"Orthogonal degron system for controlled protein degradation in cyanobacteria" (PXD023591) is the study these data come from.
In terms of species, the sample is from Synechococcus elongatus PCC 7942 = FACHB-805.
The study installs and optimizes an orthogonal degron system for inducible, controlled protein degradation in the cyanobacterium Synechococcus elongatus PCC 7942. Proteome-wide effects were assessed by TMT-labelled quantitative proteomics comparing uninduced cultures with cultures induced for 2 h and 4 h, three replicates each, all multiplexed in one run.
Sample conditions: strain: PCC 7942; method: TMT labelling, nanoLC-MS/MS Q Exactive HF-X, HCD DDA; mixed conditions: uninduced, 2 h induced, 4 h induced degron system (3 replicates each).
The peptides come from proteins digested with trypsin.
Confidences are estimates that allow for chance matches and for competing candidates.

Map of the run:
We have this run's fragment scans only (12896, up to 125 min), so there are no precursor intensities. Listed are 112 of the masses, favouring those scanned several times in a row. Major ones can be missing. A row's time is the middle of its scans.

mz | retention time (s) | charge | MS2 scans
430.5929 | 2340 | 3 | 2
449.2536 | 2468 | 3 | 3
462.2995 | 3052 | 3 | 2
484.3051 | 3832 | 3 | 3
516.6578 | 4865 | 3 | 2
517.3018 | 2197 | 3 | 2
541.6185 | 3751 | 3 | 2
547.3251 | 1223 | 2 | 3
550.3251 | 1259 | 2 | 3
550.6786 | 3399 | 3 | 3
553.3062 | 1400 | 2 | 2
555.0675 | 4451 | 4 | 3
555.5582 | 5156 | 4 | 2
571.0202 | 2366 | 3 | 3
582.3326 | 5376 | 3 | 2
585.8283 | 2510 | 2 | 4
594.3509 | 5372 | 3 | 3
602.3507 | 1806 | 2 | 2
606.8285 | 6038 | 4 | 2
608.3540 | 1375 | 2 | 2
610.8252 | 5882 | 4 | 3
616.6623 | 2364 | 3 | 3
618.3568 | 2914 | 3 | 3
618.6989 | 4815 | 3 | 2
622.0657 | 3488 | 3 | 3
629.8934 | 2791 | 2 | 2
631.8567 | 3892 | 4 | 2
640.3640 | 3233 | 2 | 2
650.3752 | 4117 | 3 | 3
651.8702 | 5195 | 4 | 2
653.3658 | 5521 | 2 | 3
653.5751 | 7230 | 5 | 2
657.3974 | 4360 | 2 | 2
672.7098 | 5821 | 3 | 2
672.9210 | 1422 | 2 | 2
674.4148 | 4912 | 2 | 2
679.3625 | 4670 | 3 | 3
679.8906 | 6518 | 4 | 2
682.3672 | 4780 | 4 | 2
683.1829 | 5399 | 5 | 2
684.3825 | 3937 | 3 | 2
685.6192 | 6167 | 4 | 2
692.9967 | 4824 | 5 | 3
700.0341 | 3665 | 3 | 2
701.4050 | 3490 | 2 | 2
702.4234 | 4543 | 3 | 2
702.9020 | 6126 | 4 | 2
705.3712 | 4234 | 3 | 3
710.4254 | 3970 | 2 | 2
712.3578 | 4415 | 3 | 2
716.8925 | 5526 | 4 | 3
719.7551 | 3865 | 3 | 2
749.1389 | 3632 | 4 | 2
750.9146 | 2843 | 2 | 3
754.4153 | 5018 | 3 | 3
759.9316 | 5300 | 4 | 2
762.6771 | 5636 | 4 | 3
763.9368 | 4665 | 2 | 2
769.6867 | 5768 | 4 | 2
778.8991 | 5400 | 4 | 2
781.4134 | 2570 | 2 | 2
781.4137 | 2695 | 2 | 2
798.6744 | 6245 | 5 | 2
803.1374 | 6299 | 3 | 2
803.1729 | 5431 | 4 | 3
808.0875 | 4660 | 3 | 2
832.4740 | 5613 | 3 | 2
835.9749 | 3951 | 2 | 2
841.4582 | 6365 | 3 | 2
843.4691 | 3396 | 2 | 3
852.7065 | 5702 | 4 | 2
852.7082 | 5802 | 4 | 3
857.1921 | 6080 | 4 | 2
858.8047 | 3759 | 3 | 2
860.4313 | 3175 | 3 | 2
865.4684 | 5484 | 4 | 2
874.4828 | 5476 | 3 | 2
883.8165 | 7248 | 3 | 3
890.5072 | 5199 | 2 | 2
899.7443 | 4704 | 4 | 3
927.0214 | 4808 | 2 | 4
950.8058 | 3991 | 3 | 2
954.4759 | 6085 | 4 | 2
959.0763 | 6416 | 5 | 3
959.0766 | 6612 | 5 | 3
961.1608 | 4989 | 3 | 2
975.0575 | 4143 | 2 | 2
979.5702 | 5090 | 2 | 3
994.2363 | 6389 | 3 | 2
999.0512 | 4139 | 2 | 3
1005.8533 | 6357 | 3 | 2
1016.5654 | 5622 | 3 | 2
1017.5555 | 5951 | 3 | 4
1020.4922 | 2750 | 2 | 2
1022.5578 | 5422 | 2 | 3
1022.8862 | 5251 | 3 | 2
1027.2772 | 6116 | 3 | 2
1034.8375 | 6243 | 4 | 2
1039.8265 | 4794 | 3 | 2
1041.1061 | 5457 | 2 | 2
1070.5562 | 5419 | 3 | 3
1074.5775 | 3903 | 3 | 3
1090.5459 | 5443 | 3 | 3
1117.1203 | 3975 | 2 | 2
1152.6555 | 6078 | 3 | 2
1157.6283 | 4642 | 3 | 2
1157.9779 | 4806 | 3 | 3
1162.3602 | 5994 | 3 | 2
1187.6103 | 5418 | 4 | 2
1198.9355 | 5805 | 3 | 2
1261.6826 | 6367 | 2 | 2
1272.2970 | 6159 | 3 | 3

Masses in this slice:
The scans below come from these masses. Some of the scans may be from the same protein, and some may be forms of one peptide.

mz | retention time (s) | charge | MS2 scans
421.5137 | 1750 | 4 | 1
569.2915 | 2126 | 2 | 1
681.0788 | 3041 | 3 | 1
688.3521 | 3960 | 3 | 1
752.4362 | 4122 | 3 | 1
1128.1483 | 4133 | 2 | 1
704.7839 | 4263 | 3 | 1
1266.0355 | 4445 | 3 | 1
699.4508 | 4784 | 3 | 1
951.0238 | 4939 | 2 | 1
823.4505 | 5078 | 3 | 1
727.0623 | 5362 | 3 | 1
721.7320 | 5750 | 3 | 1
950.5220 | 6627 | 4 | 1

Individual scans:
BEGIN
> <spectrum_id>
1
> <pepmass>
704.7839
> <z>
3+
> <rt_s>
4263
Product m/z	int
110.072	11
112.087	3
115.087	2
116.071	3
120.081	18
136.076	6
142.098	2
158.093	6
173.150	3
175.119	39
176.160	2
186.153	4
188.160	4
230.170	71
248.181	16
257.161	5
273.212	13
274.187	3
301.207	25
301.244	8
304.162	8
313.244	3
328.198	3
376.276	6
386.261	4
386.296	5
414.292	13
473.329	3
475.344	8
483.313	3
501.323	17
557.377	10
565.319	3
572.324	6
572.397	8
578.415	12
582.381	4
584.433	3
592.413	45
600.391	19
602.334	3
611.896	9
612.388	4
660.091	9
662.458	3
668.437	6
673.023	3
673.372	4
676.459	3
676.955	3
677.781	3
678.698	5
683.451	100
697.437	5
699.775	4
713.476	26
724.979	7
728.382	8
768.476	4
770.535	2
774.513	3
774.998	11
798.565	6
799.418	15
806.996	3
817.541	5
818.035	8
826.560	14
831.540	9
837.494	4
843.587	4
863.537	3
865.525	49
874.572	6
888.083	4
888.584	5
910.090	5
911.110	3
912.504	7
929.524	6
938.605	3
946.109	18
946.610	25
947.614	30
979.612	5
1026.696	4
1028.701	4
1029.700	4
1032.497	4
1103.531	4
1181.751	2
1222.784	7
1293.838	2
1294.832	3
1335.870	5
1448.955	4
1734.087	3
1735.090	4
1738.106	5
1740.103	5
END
Assigned peaks:
175.119 y_1
274.187 y_2
557.377 y_5
929.524 y_9
301.207 b_1
414.292 b_2
501.323 b_3
600.391 b_4
713.476 b_5
826.560 b_6
592.413 b_7^2
676.459 b_9^2
806.996 b_12^2
863.537 b_13^2
158.093 y_1-17
257.161 y_2-17
697.437 y_7-64
768.476 y_8-64
865.525 y_9-64
912.504 y_9-17
1222.784 y_10-64
1335.870 y_11-64
1448.955 y_12-64
483.313 b_3-18
582.381 b_4-18
273.212 a_1
386.296 a_2
473.329 a_3
572.397 a_4
798.565 a_6
683.451 precursor-64^3
584.433 int LIK[+229.1629]
112.087 imm. R-17
230.170 whole tag
676.955 b_9^2 isotope
Candidate: [+229.1629]-ALSVLIK[+229.1629]PAGM[+15.9949]GLLVR
Confidence: confident
Another precursor seems to contribute: [+229.1629]-YATYALVAGNTEVLDER, 3+, precursor 705.37. Ions: y_2 304.162, b_3 565.319, b_4 728.382, b_5 799.418, y_9 1032.497, y_10 1103.531

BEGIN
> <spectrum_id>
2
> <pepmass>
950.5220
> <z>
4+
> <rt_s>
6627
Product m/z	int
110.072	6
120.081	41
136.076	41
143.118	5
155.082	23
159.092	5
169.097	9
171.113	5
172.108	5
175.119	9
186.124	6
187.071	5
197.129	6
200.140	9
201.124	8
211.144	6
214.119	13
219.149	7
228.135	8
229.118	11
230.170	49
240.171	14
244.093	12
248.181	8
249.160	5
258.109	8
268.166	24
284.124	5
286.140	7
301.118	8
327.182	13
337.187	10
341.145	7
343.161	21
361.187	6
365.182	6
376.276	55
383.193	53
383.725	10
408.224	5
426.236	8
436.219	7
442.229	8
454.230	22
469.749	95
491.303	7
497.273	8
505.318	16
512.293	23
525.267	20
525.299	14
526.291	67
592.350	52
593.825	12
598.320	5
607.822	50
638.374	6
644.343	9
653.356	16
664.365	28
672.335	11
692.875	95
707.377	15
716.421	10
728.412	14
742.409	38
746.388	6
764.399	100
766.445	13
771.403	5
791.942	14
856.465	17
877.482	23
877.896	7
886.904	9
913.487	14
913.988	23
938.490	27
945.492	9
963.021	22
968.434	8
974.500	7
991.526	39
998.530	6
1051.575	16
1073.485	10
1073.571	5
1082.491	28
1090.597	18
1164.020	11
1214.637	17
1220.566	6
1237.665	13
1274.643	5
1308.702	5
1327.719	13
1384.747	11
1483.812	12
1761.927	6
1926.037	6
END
Assigned peaks:
376.276 y_1
505.318 y_2
592.350 y_3
707.377 y_4
764.399 y_5
877.482 y_6
991.526 y_7
1090.597 y_8
1237.665 y_9
1308.702 y_10
1761.927 y_15
525.299 b_3
653.356 b_4
327.182 b_4^2
766.445 b_5
383.725 b_5^2
938.490 b_7
469.749 b_7^2
1051.575 b_8
526.291 b_8^2
1214.637 b_9
607.822 b_9^2
1327.719 b_10
664.365 b_10^2
1384.747 b_11
692.875 b_11^2
1483.812 b_12
742.409 b_12^2
791.942 b_13^2
856.465 b_14^2
913.487 b_15^2
963.021 b_16^2
746.388 y_5-18
974.500 y_7-17
1073.571 y_8-17
143.118 int IG-28
155.082 int PG
171.113 int IG
186.124 int NV-28
187.071 int DA
200.140 int NI-28
201.124 int DI-28
211.144 int LP
214.119 int NV
228.135 int NI
229.118 int DI
244.093 int EN
258.109 int DAA
268.166 int LPG
286.140 int IGD
343.161 int VEN
361.187 int FVN
383.193 int PGID
442.229 int VVEN
454.230 int PGIDA
525.267 int PGIDAA
110.072 imm. H
120.081 imm. F
136.076 imm. Y
230.170 whole tag
913.988 b_15^2 isotope
Candidate: [+229.1629]-GTHQIGDIYLGVVENVLPGIDAAFVNIGDSEK[+229.1629]
Confidence: probable

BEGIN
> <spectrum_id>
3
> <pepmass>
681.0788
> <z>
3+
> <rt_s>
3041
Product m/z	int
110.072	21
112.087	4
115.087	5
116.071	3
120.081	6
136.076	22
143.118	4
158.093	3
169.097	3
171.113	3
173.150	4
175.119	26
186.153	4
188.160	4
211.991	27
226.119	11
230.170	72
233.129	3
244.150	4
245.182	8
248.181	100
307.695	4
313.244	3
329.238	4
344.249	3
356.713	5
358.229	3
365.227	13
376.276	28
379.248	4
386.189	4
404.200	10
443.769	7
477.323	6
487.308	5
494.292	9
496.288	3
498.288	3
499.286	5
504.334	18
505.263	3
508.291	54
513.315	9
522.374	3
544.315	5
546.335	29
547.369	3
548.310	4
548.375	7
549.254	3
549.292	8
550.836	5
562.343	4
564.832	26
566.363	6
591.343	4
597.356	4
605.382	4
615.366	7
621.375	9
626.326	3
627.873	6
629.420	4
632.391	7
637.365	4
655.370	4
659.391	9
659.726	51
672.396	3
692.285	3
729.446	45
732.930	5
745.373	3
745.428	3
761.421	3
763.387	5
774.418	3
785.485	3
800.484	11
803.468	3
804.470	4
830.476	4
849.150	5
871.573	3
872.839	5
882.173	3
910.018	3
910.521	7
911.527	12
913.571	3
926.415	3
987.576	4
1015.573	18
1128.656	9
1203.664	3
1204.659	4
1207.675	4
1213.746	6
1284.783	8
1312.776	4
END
Assigned peaks:
376.276 y_1
504.334 y_2
632.391 y_3
729.446 y_4
365.227 y_4^2
800.484 y_5
913.571 y_6
672.396 b_5
785.485 b_6
443.769 b_7^2
1015.573 b_8
508.291 b_8^2
1128.656 b_9
564.832 b_9^2
621.375 b_10^2
1312.776 b_11
487.308 y_2-17
615.366 y_3-17
356.713 y_4-17^2
655.370 b_5-17
499.286 b_8-18^2
987.576 a_8
1284.783 a_11
112.087 imm. R-17
230.170 whole tag
Candidate: [+229.1629]-RSAGAITELLAPQQK[+229.1629]
Confidence: confident

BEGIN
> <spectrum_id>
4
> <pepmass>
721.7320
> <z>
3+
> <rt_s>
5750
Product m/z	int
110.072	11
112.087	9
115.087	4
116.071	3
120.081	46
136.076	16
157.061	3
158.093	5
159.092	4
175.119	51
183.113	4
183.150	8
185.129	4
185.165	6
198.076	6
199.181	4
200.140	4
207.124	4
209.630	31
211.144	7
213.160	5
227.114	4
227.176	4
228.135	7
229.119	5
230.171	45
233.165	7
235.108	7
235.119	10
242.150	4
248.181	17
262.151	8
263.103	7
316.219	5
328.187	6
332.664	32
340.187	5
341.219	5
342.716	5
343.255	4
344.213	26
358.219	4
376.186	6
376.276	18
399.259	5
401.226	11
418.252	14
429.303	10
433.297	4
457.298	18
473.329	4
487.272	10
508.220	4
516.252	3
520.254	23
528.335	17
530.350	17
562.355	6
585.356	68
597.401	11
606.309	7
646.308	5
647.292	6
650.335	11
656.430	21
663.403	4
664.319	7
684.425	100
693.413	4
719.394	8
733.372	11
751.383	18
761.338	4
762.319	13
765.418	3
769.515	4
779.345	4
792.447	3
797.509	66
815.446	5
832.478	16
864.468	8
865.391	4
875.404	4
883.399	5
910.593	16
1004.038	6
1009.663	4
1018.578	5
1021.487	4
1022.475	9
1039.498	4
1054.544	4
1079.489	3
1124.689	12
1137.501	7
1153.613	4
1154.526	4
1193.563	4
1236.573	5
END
Assigned peaks:
175.119 y_1
418.252 y_3
209.630 y_3^2
664.319 y_5
332.664 y_5^2
779.345 y_6
1039.498 y_8
520.254 y_8^2
1154.526 y_9
344.213 b_1
457.298 b_2
528.335 b_3
585.356 b_4
684.425 b_5
797.509 b_6
910.593 b_7
1009.663 b_8
1124.689 b_9
158.093 y_1-17
401.226 y_3-17
516.252 y_4-17
646.308 y_5-18
647.292 y_5-17
761.338 y_6-18
762.319 y_6-17
875.404 y_7-17
1021.487 y_8-18
1022.475 y_8-17
1137.501 y_9-17
1236.573 y_10-17
316.219 a_1
429.303 a_2
656.430 a_5
769.515 a_6
185.129 int IA
185.165 int VI-28
199.181 int II-28
213.160 int VI
227.176 int II
228.135 int AGV
229.119 int ID
235.108 int DF-28
242.150 int IAG
263.103 int DF
328.187 int IVD
341.219 int IAGV
376.186 int DFI
112.087 imm. R-17
120.081 imm. F
230.171 whole tag
Candidate: [+229.1629]-NIAGVIIVDFIDMDSRR
Confidence: confident
Another precursor seems to contribute: [+229.1629]-EGAYTLVLDFASPHVDFETWK[+229.1629], 4+, precursor 721.63. Ions: y_1 376.276, b_3 487.272, y_2 562.355, b_4 650.335, y_3 663.403, b_5 751.383, y_4 792.447, b_6 864.468, y_6 1054.544, y_7 1153.613

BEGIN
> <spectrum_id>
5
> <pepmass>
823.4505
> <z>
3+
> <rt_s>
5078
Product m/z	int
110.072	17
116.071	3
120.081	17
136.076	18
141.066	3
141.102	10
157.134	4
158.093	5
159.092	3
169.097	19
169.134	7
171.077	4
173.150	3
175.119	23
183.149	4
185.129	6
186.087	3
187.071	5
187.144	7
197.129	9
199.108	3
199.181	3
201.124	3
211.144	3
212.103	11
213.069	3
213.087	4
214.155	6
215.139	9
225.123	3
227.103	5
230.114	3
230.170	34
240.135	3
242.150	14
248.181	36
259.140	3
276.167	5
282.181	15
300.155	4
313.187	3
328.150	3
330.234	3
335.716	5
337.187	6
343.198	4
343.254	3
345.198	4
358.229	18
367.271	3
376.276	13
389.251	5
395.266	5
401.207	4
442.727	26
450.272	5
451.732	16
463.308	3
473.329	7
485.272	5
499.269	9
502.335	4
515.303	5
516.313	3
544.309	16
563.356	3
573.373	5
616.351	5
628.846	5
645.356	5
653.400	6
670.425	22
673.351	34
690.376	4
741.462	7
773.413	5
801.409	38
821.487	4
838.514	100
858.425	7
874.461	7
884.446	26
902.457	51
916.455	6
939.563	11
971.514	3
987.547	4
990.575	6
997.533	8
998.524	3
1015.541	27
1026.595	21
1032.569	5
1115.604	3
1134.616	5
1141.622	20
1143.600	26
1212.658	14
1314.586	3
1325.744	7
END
Assigned peaks:
175.119 y_1
276.167 y_2
389.251 y_3
502.335 y_4
573.373 y_5
670.425 y_6
335.716 y_6^2
741.462 y_7
838.514 y_8
939.563 y_9
1026.595 y_10
1141.622 y_11
1212.658 y_12
1325.744 y_13
358.229 b_1
544.309 b_2
673.351 b_3
801.409 b_4
902.457 b_5
1015.541 b_6
1143.600 b_7
158.093 y_1-17
259.140 y_2-17
653.400 y_6-17
821.487 y_8-17
884.446 b_5-18
997.533 b_6-18
998.524 b_6-17
330.234 a_1
516.313 a_2
645.356 a_3
773.413 a_4
874.461 a_5
987.547 a_6
1115.604 a_7
141.102 int PA-28
157.134 int LA-28
169.097 int PA
185.129 int LA
187.071 int AD
187.144 int TL-28
197.129 int TL-18
199.108 int TP
212.103 int QT-18
214.155 int LQ-28
215.139 int TL
230.114 int QT
240.135 int APA
242.150 int LQ
282.181 int PAL
300.155 int LAD
313.187 int QLA
337.187 int PAPA
343.198 int QTL
395.266 int PALL
450.272 int PAPAL
563.356 int PAPALL
159.092 imm. W
230.170 whole tag
Candidate: [+229.1629]-QWEQTLQLADSTPAPALLTR
Confidence: confident

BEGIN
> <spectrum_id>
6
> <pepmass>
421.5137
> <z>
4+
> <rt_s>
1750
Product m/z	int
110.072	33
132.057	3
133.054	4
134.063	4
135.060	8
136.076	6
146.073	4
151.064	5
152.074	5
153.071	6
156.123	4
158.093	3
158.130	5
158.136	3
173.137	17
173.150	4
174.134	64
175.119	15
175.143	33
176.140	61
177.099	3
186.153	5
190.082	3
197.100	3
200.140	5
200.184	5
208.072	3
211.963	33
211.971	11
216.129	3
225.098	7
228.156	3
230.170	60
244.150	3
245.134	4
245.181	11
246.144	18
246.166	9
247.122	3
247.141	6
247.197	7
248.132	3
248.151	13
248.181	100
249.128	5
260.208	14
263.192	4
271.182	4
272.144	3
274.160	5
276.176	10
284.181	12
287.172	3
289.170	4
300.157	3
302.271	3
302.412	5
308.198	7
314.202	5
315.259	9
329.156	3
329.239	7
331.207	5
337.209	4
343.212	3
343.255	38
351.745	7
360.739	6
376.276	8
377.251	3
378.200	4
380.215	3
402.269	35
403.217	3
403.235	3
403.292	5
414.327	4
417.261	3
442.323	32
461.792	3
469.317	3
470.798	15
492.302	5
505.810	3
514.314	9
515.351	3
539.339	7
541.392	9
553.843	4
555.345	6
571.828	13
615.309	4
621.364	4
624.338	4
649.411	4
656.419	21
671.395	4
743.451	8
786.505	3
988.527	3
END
Assigned peaks:
175.119 y_1
351.745 y_4^2
402.269 y_5^2
470.798 y_6^2
314.202 y_6^3
514.314 y_7^2
343.212 y_7^3
571.828 y_8^2
621.364 y_9^2
343.255 b_1
442.323 b_2
541.392 b_3
656.419 b_4
743.451 b_5
158.093 y_1-17
515.351 y_2-17
786.505 y_5-17
461.792 y_6-18^2
315.259 a_1
414.327 a_2
417.261 precursor-17^4
110.072 imm. H
230.170 whole tag
Candidate: [+229.1629]-IVVDSHTGLK[+229.1629]R
Confidence: confident

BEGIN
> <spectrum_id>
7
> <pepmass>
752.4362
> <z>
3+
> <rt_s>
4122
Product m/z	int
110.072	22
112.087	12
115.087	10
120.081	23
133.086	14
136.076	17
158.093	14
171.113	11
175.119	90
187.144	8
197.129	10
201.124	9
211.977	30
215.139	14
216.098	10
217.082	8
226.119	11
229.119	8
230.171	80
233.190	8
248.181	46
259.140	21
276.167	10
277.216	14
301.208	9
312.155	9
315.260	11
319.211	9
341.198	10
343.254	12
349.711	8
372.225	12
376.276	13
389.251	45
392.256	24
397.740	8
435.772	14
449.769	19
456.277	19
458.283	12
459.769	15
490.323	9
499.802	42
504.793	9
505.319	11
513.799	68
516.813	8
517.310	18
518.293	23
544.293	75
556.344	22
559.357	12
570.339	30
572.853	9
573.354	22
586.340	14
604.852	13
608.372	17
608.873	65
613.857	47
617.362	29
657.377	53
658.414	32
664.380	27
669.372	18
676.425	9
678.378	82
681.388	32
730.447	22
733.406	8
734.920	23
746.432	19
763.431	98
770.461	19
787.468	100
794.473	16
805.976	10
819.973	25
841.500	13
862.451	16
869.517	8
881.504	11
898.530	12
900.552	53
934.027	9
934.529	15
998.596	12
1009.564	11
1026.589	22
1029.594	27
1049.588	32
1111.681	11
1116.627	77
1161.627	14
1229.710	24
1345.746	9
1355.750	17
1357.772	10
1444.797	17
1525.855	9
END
Assigned peaks:
175.119 y_1
276.167 y_2
389.251 y_3
518.293 y_4
617.362 y_5
730.447 y_6
787.468 y_7
900.552 y_8
1029.594 y_9
1116.627 y_10
1229.710 y_11
1357.772 y_12
1444.797 y_13
349.711 b_4^2
898.530 b_6
449.769 b_6^2
1026.589 b_7
513.799 b_7^2
570.339 b_8^2
613.857 b_9^2
1355.750 b_10
678.378 b_10^2
734.920 b_11^2
1525.855 b_12
763.431 b_12^2
819.973 b_13^2
934.027 b_15^2
158.093 y_1-17
259.140 y_2-17
372.225 y_3-17
456.277 b_2-17
681.388 b_4-17
341.198 b_4-17^2
794.473 b_5-17
397.740 b_5-17^2
881.504 b_6-17
1009.564 b_7-17
504.793 b_7-18^2
604.852 b_9-18^2
669.372 b_10-18^2
998.596 a_7
746.432 precursor-18^3
171.113 int LG
187.144 int LT-28
197.129 int LT-18
201.124 int IS
215.139 int LT
216.098 int SQ
217.082 int SE
226.119 int PQ
229.119 int VE
112.087 imm. R-17
230.171 whole tag
934.529 b_15^2 isotope
Candidate: [+229.1629]-SRPQISQLSELGLVELTR
Confidence: confident
Another precursor seems to contribute: [+229.1629]-AGADIIAPSGM[+15.9949]M[+15.9949]DGFVATIR, 3+, precursor 752.05. Ions: b_4 544.293, y_5 559.357, b_5 657.377, b_6 770.461, b_7 841.500

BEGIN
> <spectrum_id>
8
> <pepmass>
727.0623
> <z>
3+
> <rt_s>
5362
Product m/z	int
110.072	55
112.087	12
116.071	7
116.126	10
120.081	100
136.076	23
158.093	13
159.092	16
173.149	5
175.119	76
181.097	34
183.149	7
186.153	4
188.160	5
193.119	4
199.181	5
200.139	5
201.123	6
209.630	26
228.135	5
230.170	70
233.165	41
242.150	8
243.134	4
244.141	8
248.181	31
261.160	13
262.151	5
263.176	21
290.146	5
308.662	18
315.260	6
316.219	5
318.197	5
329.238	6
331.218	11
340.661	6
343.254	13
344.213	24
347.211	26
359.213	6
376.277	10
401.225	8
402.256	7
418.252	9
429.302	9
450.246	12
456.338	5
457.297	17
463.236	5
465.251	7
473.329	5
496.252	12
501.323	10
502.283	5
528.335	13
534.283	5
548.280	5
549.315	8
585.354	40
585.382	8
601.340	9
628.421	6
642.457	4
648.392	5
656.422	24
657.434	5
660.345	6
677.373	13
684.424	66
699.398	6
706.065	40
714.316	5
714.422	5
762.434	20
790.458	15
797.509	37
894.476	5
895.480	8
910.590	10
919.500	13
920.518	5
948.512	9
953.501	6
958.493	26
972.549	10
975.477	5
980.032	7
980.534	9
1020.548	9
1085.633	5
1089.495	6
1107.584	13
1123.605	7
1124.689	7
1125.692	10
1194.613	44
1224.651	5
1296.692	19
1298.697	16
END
Against scan 4, this peptide measures about 15.99 Da heavier. The peaks in common include scan 4's b_4, b_5, b_6, b_7, b_9, y_1, y_3 and y_3^2. Shifted by that mass, divided by the ion's charge: scan 4's y_5^2 to 340.661.
Assigned peaks:
175.119 y_1
331.218 y_2
418.252 y_3
209.630 y_3^2
340.661 y_5^2
344.213 b_1
457.297 b_2
528.335 b_3
585.354 b_4
684.424 b_5
797.509 b_6
910.590 b_7
1124.689 b_9
158.093 y_1-17
401.225 y_3-17
308.662 y_5-64^2
316.219 a_1
429.302 a_2
228.135 int AGV
242.150 int IAG
112.087 imm. R-17
120.081 imm. F
230.170 whole tag
Candidate: [+229.1629]-NIAGVIIVDFIDM[+15.9949]DSRR
Confidence: confident
Another precursor seems to contribute: [+229.1629]-TAVFNWLFAR, 2+, precursor 727.42. Ions: b_2 402.256, b_3 501.323, b_4 648.392, b_5 762.434, b_6 948.512, y_7 953.501, y_9 1123.605

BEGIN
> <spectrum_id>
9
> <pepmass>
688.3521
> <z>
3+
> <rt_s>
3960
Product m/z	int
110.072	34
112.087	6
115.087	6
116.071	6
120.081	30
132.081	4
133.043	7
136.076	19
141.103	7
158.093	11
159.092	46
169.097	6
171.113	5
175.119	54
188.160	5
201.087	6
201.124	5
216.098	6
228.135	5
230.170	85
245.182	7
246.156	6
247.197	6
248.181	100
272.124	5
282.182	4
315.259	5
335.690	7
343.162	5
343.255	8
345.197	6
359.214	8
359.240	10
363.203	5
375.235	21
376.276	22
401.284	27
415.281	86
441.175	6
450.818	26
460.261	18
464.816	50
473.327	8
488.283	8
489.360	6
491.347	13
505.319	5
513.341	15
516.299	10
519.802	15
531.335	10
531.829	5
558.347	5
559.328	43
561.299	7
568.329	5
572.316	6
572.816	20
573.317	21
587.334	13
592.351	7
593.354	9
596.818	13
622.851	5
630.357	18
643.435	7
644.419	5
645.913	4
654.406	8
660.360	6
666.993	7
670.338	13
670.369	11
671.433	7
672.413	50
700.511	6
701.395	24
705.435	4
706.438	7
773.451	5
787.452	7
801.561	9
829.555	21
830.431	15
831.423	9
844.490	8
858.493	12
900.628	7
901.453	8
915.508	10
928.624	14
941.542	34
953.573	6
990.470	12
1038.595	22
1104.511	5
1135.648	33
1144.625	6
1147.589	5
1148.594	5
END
Assigned peaks:
175.119 y_1
246.156 y_2
359.240 y_3
488.283 y_4
630.357 y_6
701.395 y_7
830.431 y_8
990.470 y_9
1104.511 y_10
359.214 b_1
460.261 b_2
559.328 b_3
672.413 b_4
858.493 b_5
158.093 y_1-17
654.406 b_4-18
531.335 a_3
644.419 a_4
272.124 int EAA
343.162 int EAAA
112.087 imm. R-17
133.043 imm. C(cam)
159.092 imm. W
230.170 whole tag
Candidate: [+229.1629]-ETVLWTNC[+57.0215]EAAAEIAR
Confidence: confident

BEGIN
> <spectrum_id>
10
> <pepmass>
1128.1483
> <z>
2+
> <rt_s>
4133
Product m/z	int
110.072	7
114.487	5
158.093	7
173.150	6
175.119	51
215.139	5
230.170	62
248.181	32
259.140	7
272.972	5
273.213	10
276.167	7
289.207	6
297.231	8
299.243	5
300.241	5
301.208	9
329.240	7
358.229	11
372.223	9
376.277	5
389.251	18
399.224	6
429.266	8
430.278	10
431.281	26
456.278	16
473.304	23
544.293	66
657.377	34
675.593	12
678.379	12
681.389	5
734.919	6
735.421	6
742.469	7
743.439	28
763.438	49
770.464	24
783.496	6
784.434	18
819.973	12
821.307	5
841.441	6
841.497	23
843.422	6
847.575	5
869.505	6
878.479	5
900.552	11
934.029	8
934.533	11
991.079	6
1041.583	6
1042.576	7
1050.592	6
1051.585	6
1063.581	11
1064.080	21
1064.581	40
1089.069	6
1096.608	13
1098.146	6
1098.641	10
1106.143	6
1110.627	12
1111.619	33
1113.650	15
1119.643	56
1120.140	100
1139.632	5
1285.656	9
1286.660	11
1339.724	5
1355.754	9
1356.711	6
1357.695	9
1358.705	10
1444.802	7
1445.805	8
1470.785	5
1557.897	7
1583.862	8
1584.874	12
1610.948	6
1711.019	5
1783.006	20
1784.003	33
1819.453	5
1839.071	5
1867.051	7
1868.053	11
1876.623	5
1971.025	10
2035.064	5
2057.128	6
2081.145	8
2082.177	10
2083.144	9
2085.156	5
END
The same neutral mass as scan 7, at another charge and at about the same time. The peaks in common include scan 7's b_12^2, b_13^2, b_15^2, y_1, y_2, y_3, y_8 and y_13.
Assigned peaks:
175.119 y_1
276.167 y_2
389.251 y_3
900.552 y_8
1444.802 y_13
1557.897 y_14
1783.006 y_16
473.304 b_2
1355.754 b_10
678.379 b_10^2
734.919 b_11^2
763.438 b_12^2
819.973 b_13^2
869.505 b_14^2
1867.051 b_15
934.029 b_15^2
158.093 y_1-17
259.140 y_2-17
372.223 y_3-17
456.278 b_2-17
681.389 b_4-17
289.207 a_1
1119.643 precursor-17^2
399.224 int GLVE
230.170 whole tag
735.421 b_11^2 isotope
934.533 b_15^2 isotope
1120.140 precursor-17^2 isotope
1445.805 y_13 isotope
1784.003 y_16 isotope
1868.053 b_15 isotope
Candidate: [+229.1629]-SRPQISQLSELGLVELTR
Confidence: confident
Another precursor seems to contribute: [+229.1629]-AGADIIAPSGM[+15.9949]M[+15.9949]DGFVATIR, 2+, precursor 1127.57. Ions: b_2 358.229, b_3 429.266, b_4 544.293, b_5 657.377, b_6 770.464, b_7 841.497, y_8 878.479

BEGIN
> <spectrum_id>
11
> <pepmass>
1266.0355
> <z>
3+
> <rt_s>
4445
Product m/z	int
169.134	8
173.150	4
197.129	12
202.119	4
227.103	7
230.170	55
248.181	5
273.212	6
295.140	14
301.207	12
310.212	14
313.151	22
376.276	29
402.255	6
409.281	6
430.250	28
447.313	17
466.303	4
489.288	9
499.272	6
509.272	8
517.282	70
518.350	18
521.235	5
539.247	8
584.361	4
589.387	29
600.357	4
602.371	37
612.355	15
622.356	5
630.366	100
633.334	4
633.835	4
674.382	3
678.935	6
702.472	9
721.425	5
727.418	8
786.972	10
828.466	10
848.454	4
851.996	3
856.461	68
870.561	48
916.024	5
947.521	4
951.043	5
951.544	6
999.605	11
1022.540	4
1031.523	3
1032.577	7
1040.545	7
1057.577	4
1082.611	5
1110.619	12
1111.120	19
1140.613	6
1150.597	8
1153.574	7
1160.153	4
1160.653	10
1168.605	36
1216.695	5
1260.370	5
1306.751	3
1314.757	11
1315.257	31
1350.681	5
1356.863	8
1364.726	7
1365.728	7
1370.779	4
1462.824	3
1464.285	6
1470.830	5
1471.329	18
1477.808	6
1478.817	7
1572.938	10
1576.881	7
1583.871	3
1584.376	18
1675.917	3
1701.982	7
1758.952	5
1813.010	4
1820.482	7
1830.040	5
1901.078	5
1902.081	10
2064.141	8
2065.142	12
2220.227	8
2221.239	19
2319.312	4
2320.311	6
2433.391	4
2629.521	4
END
Assigned peaks:
376.276 y_1
447.313 y_2
518.350 y_3
589.387 y_4
702.472 y_5
870.561 y_7
999.605 y_8
1356.863 y_9
678.935 y_9^2
1572.938 y_11
786.972 y_11^2
1701.982 y_12
1830.040 y_13
1901.078 y_14
951.043 y_14^2
2064.141 y_15
1032.577 y_15^2
2220.227 y_17
1110.619 y_17^2
2319.312 y_18
1160.153 y_18^2
1216.695 y_19^2
1314.757 y_21^2
1470.830 y_24^2
1583.871 y_26^2
301.207 b_1
430.250 b_2
517.282 b_3
630.366 b_4
727.418 b_5
856.461 b_6
1040.545 b_8
1168.605 b_9
1364.726 b_11
1477.808 b_12
1576.881 b_13
1813.010 y_13-17
499.272 b_3-18
612.355 b_4-18
1022.540 b_8-18
1150.597 b_9-18
273.212 a_1
402.255 a_2
489.288 a_3
602.371 a_4
828.466 a_6
1140.613 a_9
1260.370 precursor-17^3
169.134 int PV-28
197.129 int PV
227.103 int PE
295.140 int PSQ-18
310.212 int PVL
313.151 int PSQ
409.281 int PVLV
466.303 int PVLVG
509.272 int PSQPV
539.247 int PEPSQ
584.361 int K[+229.1629]EP
622.356 int PSQPVL
230.170 whole tag
951.544 y_14^2 isotope
1111.120 y_17^2 isotope
1160.653 y_18^2 isotope
1315.257 y_21^2 isotope
1365.728 b_11 isotope
1478.817 b_12 isotope
1902.081 y_14 isotope
2065.142 y_15 isotope
2221.239 y_17 isotope
2320.311 y_18 isotope
Candidate: [+229.1629]-AESLPEPSQPVLVGVYAQESEK[+229.1629]EPAIAAAK[+229.1629]
Confidence: confident

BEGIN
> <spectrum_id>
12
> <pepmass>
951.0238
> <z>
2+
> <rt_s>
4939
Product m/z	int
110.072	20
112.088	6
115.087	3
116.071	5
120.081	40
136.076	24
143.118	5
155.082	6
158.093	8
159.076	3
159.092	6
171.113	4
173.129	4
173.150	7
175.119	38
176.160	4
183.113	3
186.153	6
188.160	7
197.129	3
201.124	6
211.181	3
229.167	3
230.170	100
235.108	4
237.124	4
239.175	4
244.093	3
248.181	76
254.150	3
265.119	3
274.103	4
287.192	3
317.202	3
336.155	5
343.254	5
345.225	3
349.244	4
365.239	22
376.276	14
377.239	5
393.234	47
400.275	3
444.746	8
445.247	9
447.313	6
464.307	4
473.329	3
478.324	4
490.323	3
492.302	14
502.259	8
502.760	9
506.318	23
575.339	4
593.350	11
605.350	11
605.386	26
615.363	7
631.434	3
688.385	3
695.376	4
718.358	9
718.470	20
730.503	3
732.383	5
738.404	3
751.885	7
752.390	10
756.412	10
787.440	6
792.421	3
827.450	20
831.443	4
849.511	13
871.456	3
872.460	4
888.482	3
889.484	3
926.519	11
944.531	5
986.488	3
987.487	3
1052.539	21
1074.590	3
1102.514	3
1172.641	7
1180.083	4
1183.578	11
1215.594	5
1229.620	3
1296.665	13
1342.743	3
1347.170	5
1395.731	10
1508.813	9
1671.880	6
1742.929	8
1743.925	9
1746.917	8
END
Assigned peaks:
175.119 y_1
792.421 y_8
1052.539 y_10
1183.578 y_11
1296.665 y_12
1395.731 y_13
1508.813 y_14
393.234 b_1
506.318 b_2
605.386 b_3
718.470 b_4
849.511 b_5
158.093 y_1-17
365.239 a_1
478.324 a_2
112.088 imm. R-17
136.076 imm. Y
230.170 whole tag
Candidate: [+229.1629]-YLVLMPYSSGVSLSR
Confidence: confident
Another precursor seems to contribute: [+229.1629]-YVTYAVFTGDASILDDRC[+57.0215]LNGLR, 3+, precursor 950.16. Ions: y_3 345.225, b_2 492.302, b_3 593.350, y_6 732.383, b_4 756.412, b_5 827.450, y_7 888.482, b_6 926.519

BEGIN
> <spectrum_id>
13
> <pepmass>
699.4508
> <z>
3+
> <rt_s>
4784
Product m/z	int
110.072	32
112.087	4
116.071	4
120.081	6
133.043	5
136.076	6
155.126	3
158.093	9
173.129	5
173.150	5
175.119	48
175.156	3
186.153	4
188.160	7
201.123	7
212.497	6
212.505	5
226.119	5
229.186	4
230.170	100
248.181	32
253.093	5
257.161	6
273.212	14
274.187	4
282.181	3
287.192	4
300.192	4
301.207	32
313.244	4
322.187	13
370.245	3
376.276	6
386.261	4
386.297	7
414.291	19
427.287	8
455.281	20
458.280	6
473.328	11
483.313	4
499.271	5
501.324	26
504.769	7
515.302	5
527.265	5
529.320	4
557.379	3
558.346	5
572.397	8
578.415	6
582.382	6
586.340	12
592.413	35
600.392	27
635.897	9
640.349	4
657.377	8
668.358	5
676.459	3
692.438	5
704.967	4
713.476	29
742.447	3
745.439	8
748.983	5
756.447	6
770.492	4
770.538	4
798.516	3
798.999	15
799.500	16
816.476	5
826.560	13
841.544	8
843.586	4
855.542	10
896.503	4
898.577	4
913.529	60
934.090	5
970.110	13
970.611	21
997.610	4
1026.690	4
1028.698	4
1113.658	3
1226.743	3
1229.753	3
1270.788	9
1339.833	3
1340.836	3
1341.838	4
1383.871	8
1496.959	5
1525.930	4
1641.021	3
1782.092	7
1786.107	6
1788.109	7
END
Relative to scan 1, this peptide measures about 16.00 Da lighter. Recurring here: that scan's b_4, b_5, b_6, b_7^2, b_9^2, y_1, y_2 and y_5. Moved by the same mass, divided by the ion's charge: that scan's b_12^2 to 798.999, b_13^2 to 855.542, y_9 to 913.529.
Assigned peaks:
175.119 y_1
274.187 y_2
557.379 y_5
745.439 y_7
816.476 y_8
913.529 y_9
1270.788 y_10
635.897 y_10^2
1383.871 y_11
692.438 y_11^2
1496.959 y_12
748.983 y_12^2
798.516 y_13^2
898.577 y_15^2
301.207 b_1
414.291 b_2
501.324 b_3
600.392 b_4
713.476 b_5
826.560 b_6
592.413 b_7^2
676.459 b_9^2
704.967 b_10^2
770.492 b_11^2
798.999 b_12^2
855.542 b_13^2
158.093 y_1-17
257.161 y_2-17
370.245 y_3-17
896.503 y_9-17
483.313 b_3-18
582.382 b_4-18
273.212 a_1
386.297 a_2
473.328 a_3
572.397 a_4
173.129 int LS-28
201.123 int LS
226.119 int PAG
282.181 int LSV-18
300.192 int LSV
527.265 int PAGMGL
112.087 imm. R-17
230.170 whole tag
799.500 b_12^2 isotope
Candidate: [+229.1629]-ALSVLIK[+229.1629]PAGMGLLVR
Confidence: confident

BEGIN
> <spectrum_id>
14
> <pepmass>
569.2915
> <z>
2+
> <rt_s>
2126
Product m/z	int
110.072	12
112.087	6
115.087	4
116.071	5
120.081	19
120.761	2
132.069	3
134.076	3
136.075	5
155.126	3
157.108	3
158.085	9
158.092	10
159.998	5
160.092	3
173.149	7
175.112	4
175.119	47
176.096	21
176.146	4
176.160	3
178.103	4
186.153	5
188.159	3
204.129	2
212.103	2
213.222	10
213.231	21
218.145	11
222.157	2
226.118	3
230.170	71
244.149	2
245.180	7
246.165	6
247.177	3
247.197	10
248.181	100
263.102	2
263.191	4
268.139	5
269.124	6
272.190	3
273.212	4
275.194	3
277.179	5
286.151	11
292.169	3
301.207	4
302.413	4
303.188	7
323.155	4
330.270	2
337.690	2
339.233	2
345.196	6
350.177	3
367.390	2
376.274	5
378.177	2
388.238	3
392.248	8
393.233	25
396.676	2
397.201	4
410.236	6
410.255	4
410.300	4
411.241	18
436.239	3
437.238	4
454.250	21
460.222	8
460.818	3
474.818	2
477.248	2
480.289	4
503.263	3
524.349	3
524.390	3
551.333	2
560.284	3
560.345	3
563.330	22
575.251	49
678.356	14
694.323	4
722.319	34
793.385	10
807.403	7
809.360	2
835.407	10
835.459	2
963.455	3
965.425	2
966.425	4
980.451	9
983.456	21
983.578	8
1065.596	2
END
Assigned peaks:
175.119 y_1
563.330 y_4
678.356 y_5
793.385 y_6
397.201 y_6^2
345.196 b_1
460.222 b_2
575.251 b_3
722.319 b_4
835.407 b_5
963.455 b_6
157.108 y_1-18
158.092 y_1-17
286.151 y_2-17
694.323 a_4
807.403 a_5
560.284 precursor-18^2
112.087 imm. R-17
120.081 imm. F
230.170 whole tag
Candidate: [+229.1629]-DDDFIQR
Confidence: confident

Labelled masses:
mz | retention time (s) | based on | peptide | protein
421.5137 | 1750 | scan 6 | [+229.1629]-IVVDSHTGLK[+229.1629]R | Ribonuclease, Rne/Rng family (Q31PW1)
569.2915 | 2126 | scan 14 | [+229.1629]-DDDFIQR | Ribonuclease, Rne/Rng family (Q31PW1)
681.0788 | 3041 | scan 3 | [+229.1629]-RSAGAITELLAPQQK[+229.1629] | Ribonuclease, Rne/Rng family (Q31PW1)
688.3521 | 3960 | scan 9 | [+229.1629]-ETVLWTNC[+57.0215]EAAAEIAR | Ribonuclease, Rne/Rng family (Q31PW1)
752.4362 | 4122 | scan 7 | [+229.1629]-SRPQISQLSELGLVELTR | Ribonuclease, Rne/Rng family (Q31PW1)
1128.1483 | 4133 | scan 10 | [+229.1629]-SRPQISQLSELGLVELTR | Ribonuclease, Rne/Rng family (Q31PW1)
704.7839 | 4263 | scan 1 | [+229.1629]-ALSVLIK[+229.1629]PAGM[+15.9949]GLLVR | Ribonuclease, Rne/Rng family (Q31PW1)
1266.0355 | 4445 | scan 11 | [+229.1629]-AESLPEPSQPVLVGVYAQESEK[+229.1629]EPAIAAAK[+229.1629] | Ribonuclease, Rne/Rng family (Q31PW1)
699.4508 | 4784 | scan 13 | [+229.1629]-ALSVLIK[+229.1629]PAGMGLLVR | Ribonuclease, Rne/Rng family (Q31PW1)
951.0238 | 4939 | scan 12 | [+229.1629]-YLVLMPYSSGVSLSR | Ribonuclease, Rne/Rng family (Q31PW1)
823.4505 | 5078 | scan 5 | [+229.1629]-QWEQTLQLADSTPAPALLTR | Ribonuclease, Rne/Rng family (Q31PW1)
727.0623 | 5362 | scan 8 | [+229.1629]-NIAGVIIVDFIDM[+15.9949]DSRR | Ribonuclease, Rne/Rng family (Q31PW1)
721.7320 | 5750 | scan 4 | [+229.1629]-NIAGVIIVDFIDMDSRR | Ribonuclease, Rne/Rng family (Q31PW1)
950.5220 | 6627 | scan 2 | [+229.1629]-GTHQIGDIYLGVVENVLPGIDAAFVNIGDSEK[+229.1629] | Ribonuclease, Rne/Rng family (Q31PW1)

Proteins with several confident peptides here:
- Scans 1, 2, 3, 4, 5, 6, 7, 8, 9, 10, 11, 12, 13 and 14: 11 peptides of Ribonuclease, Rne/Rng family (Synpcc7942_0878, Q31PW1). These scans cover residues 84-115, 131-145, 172-186, 199-214, 235-261, 274-284, 364-379, 385-401, 419-436 and 642-671 of its 808 residues.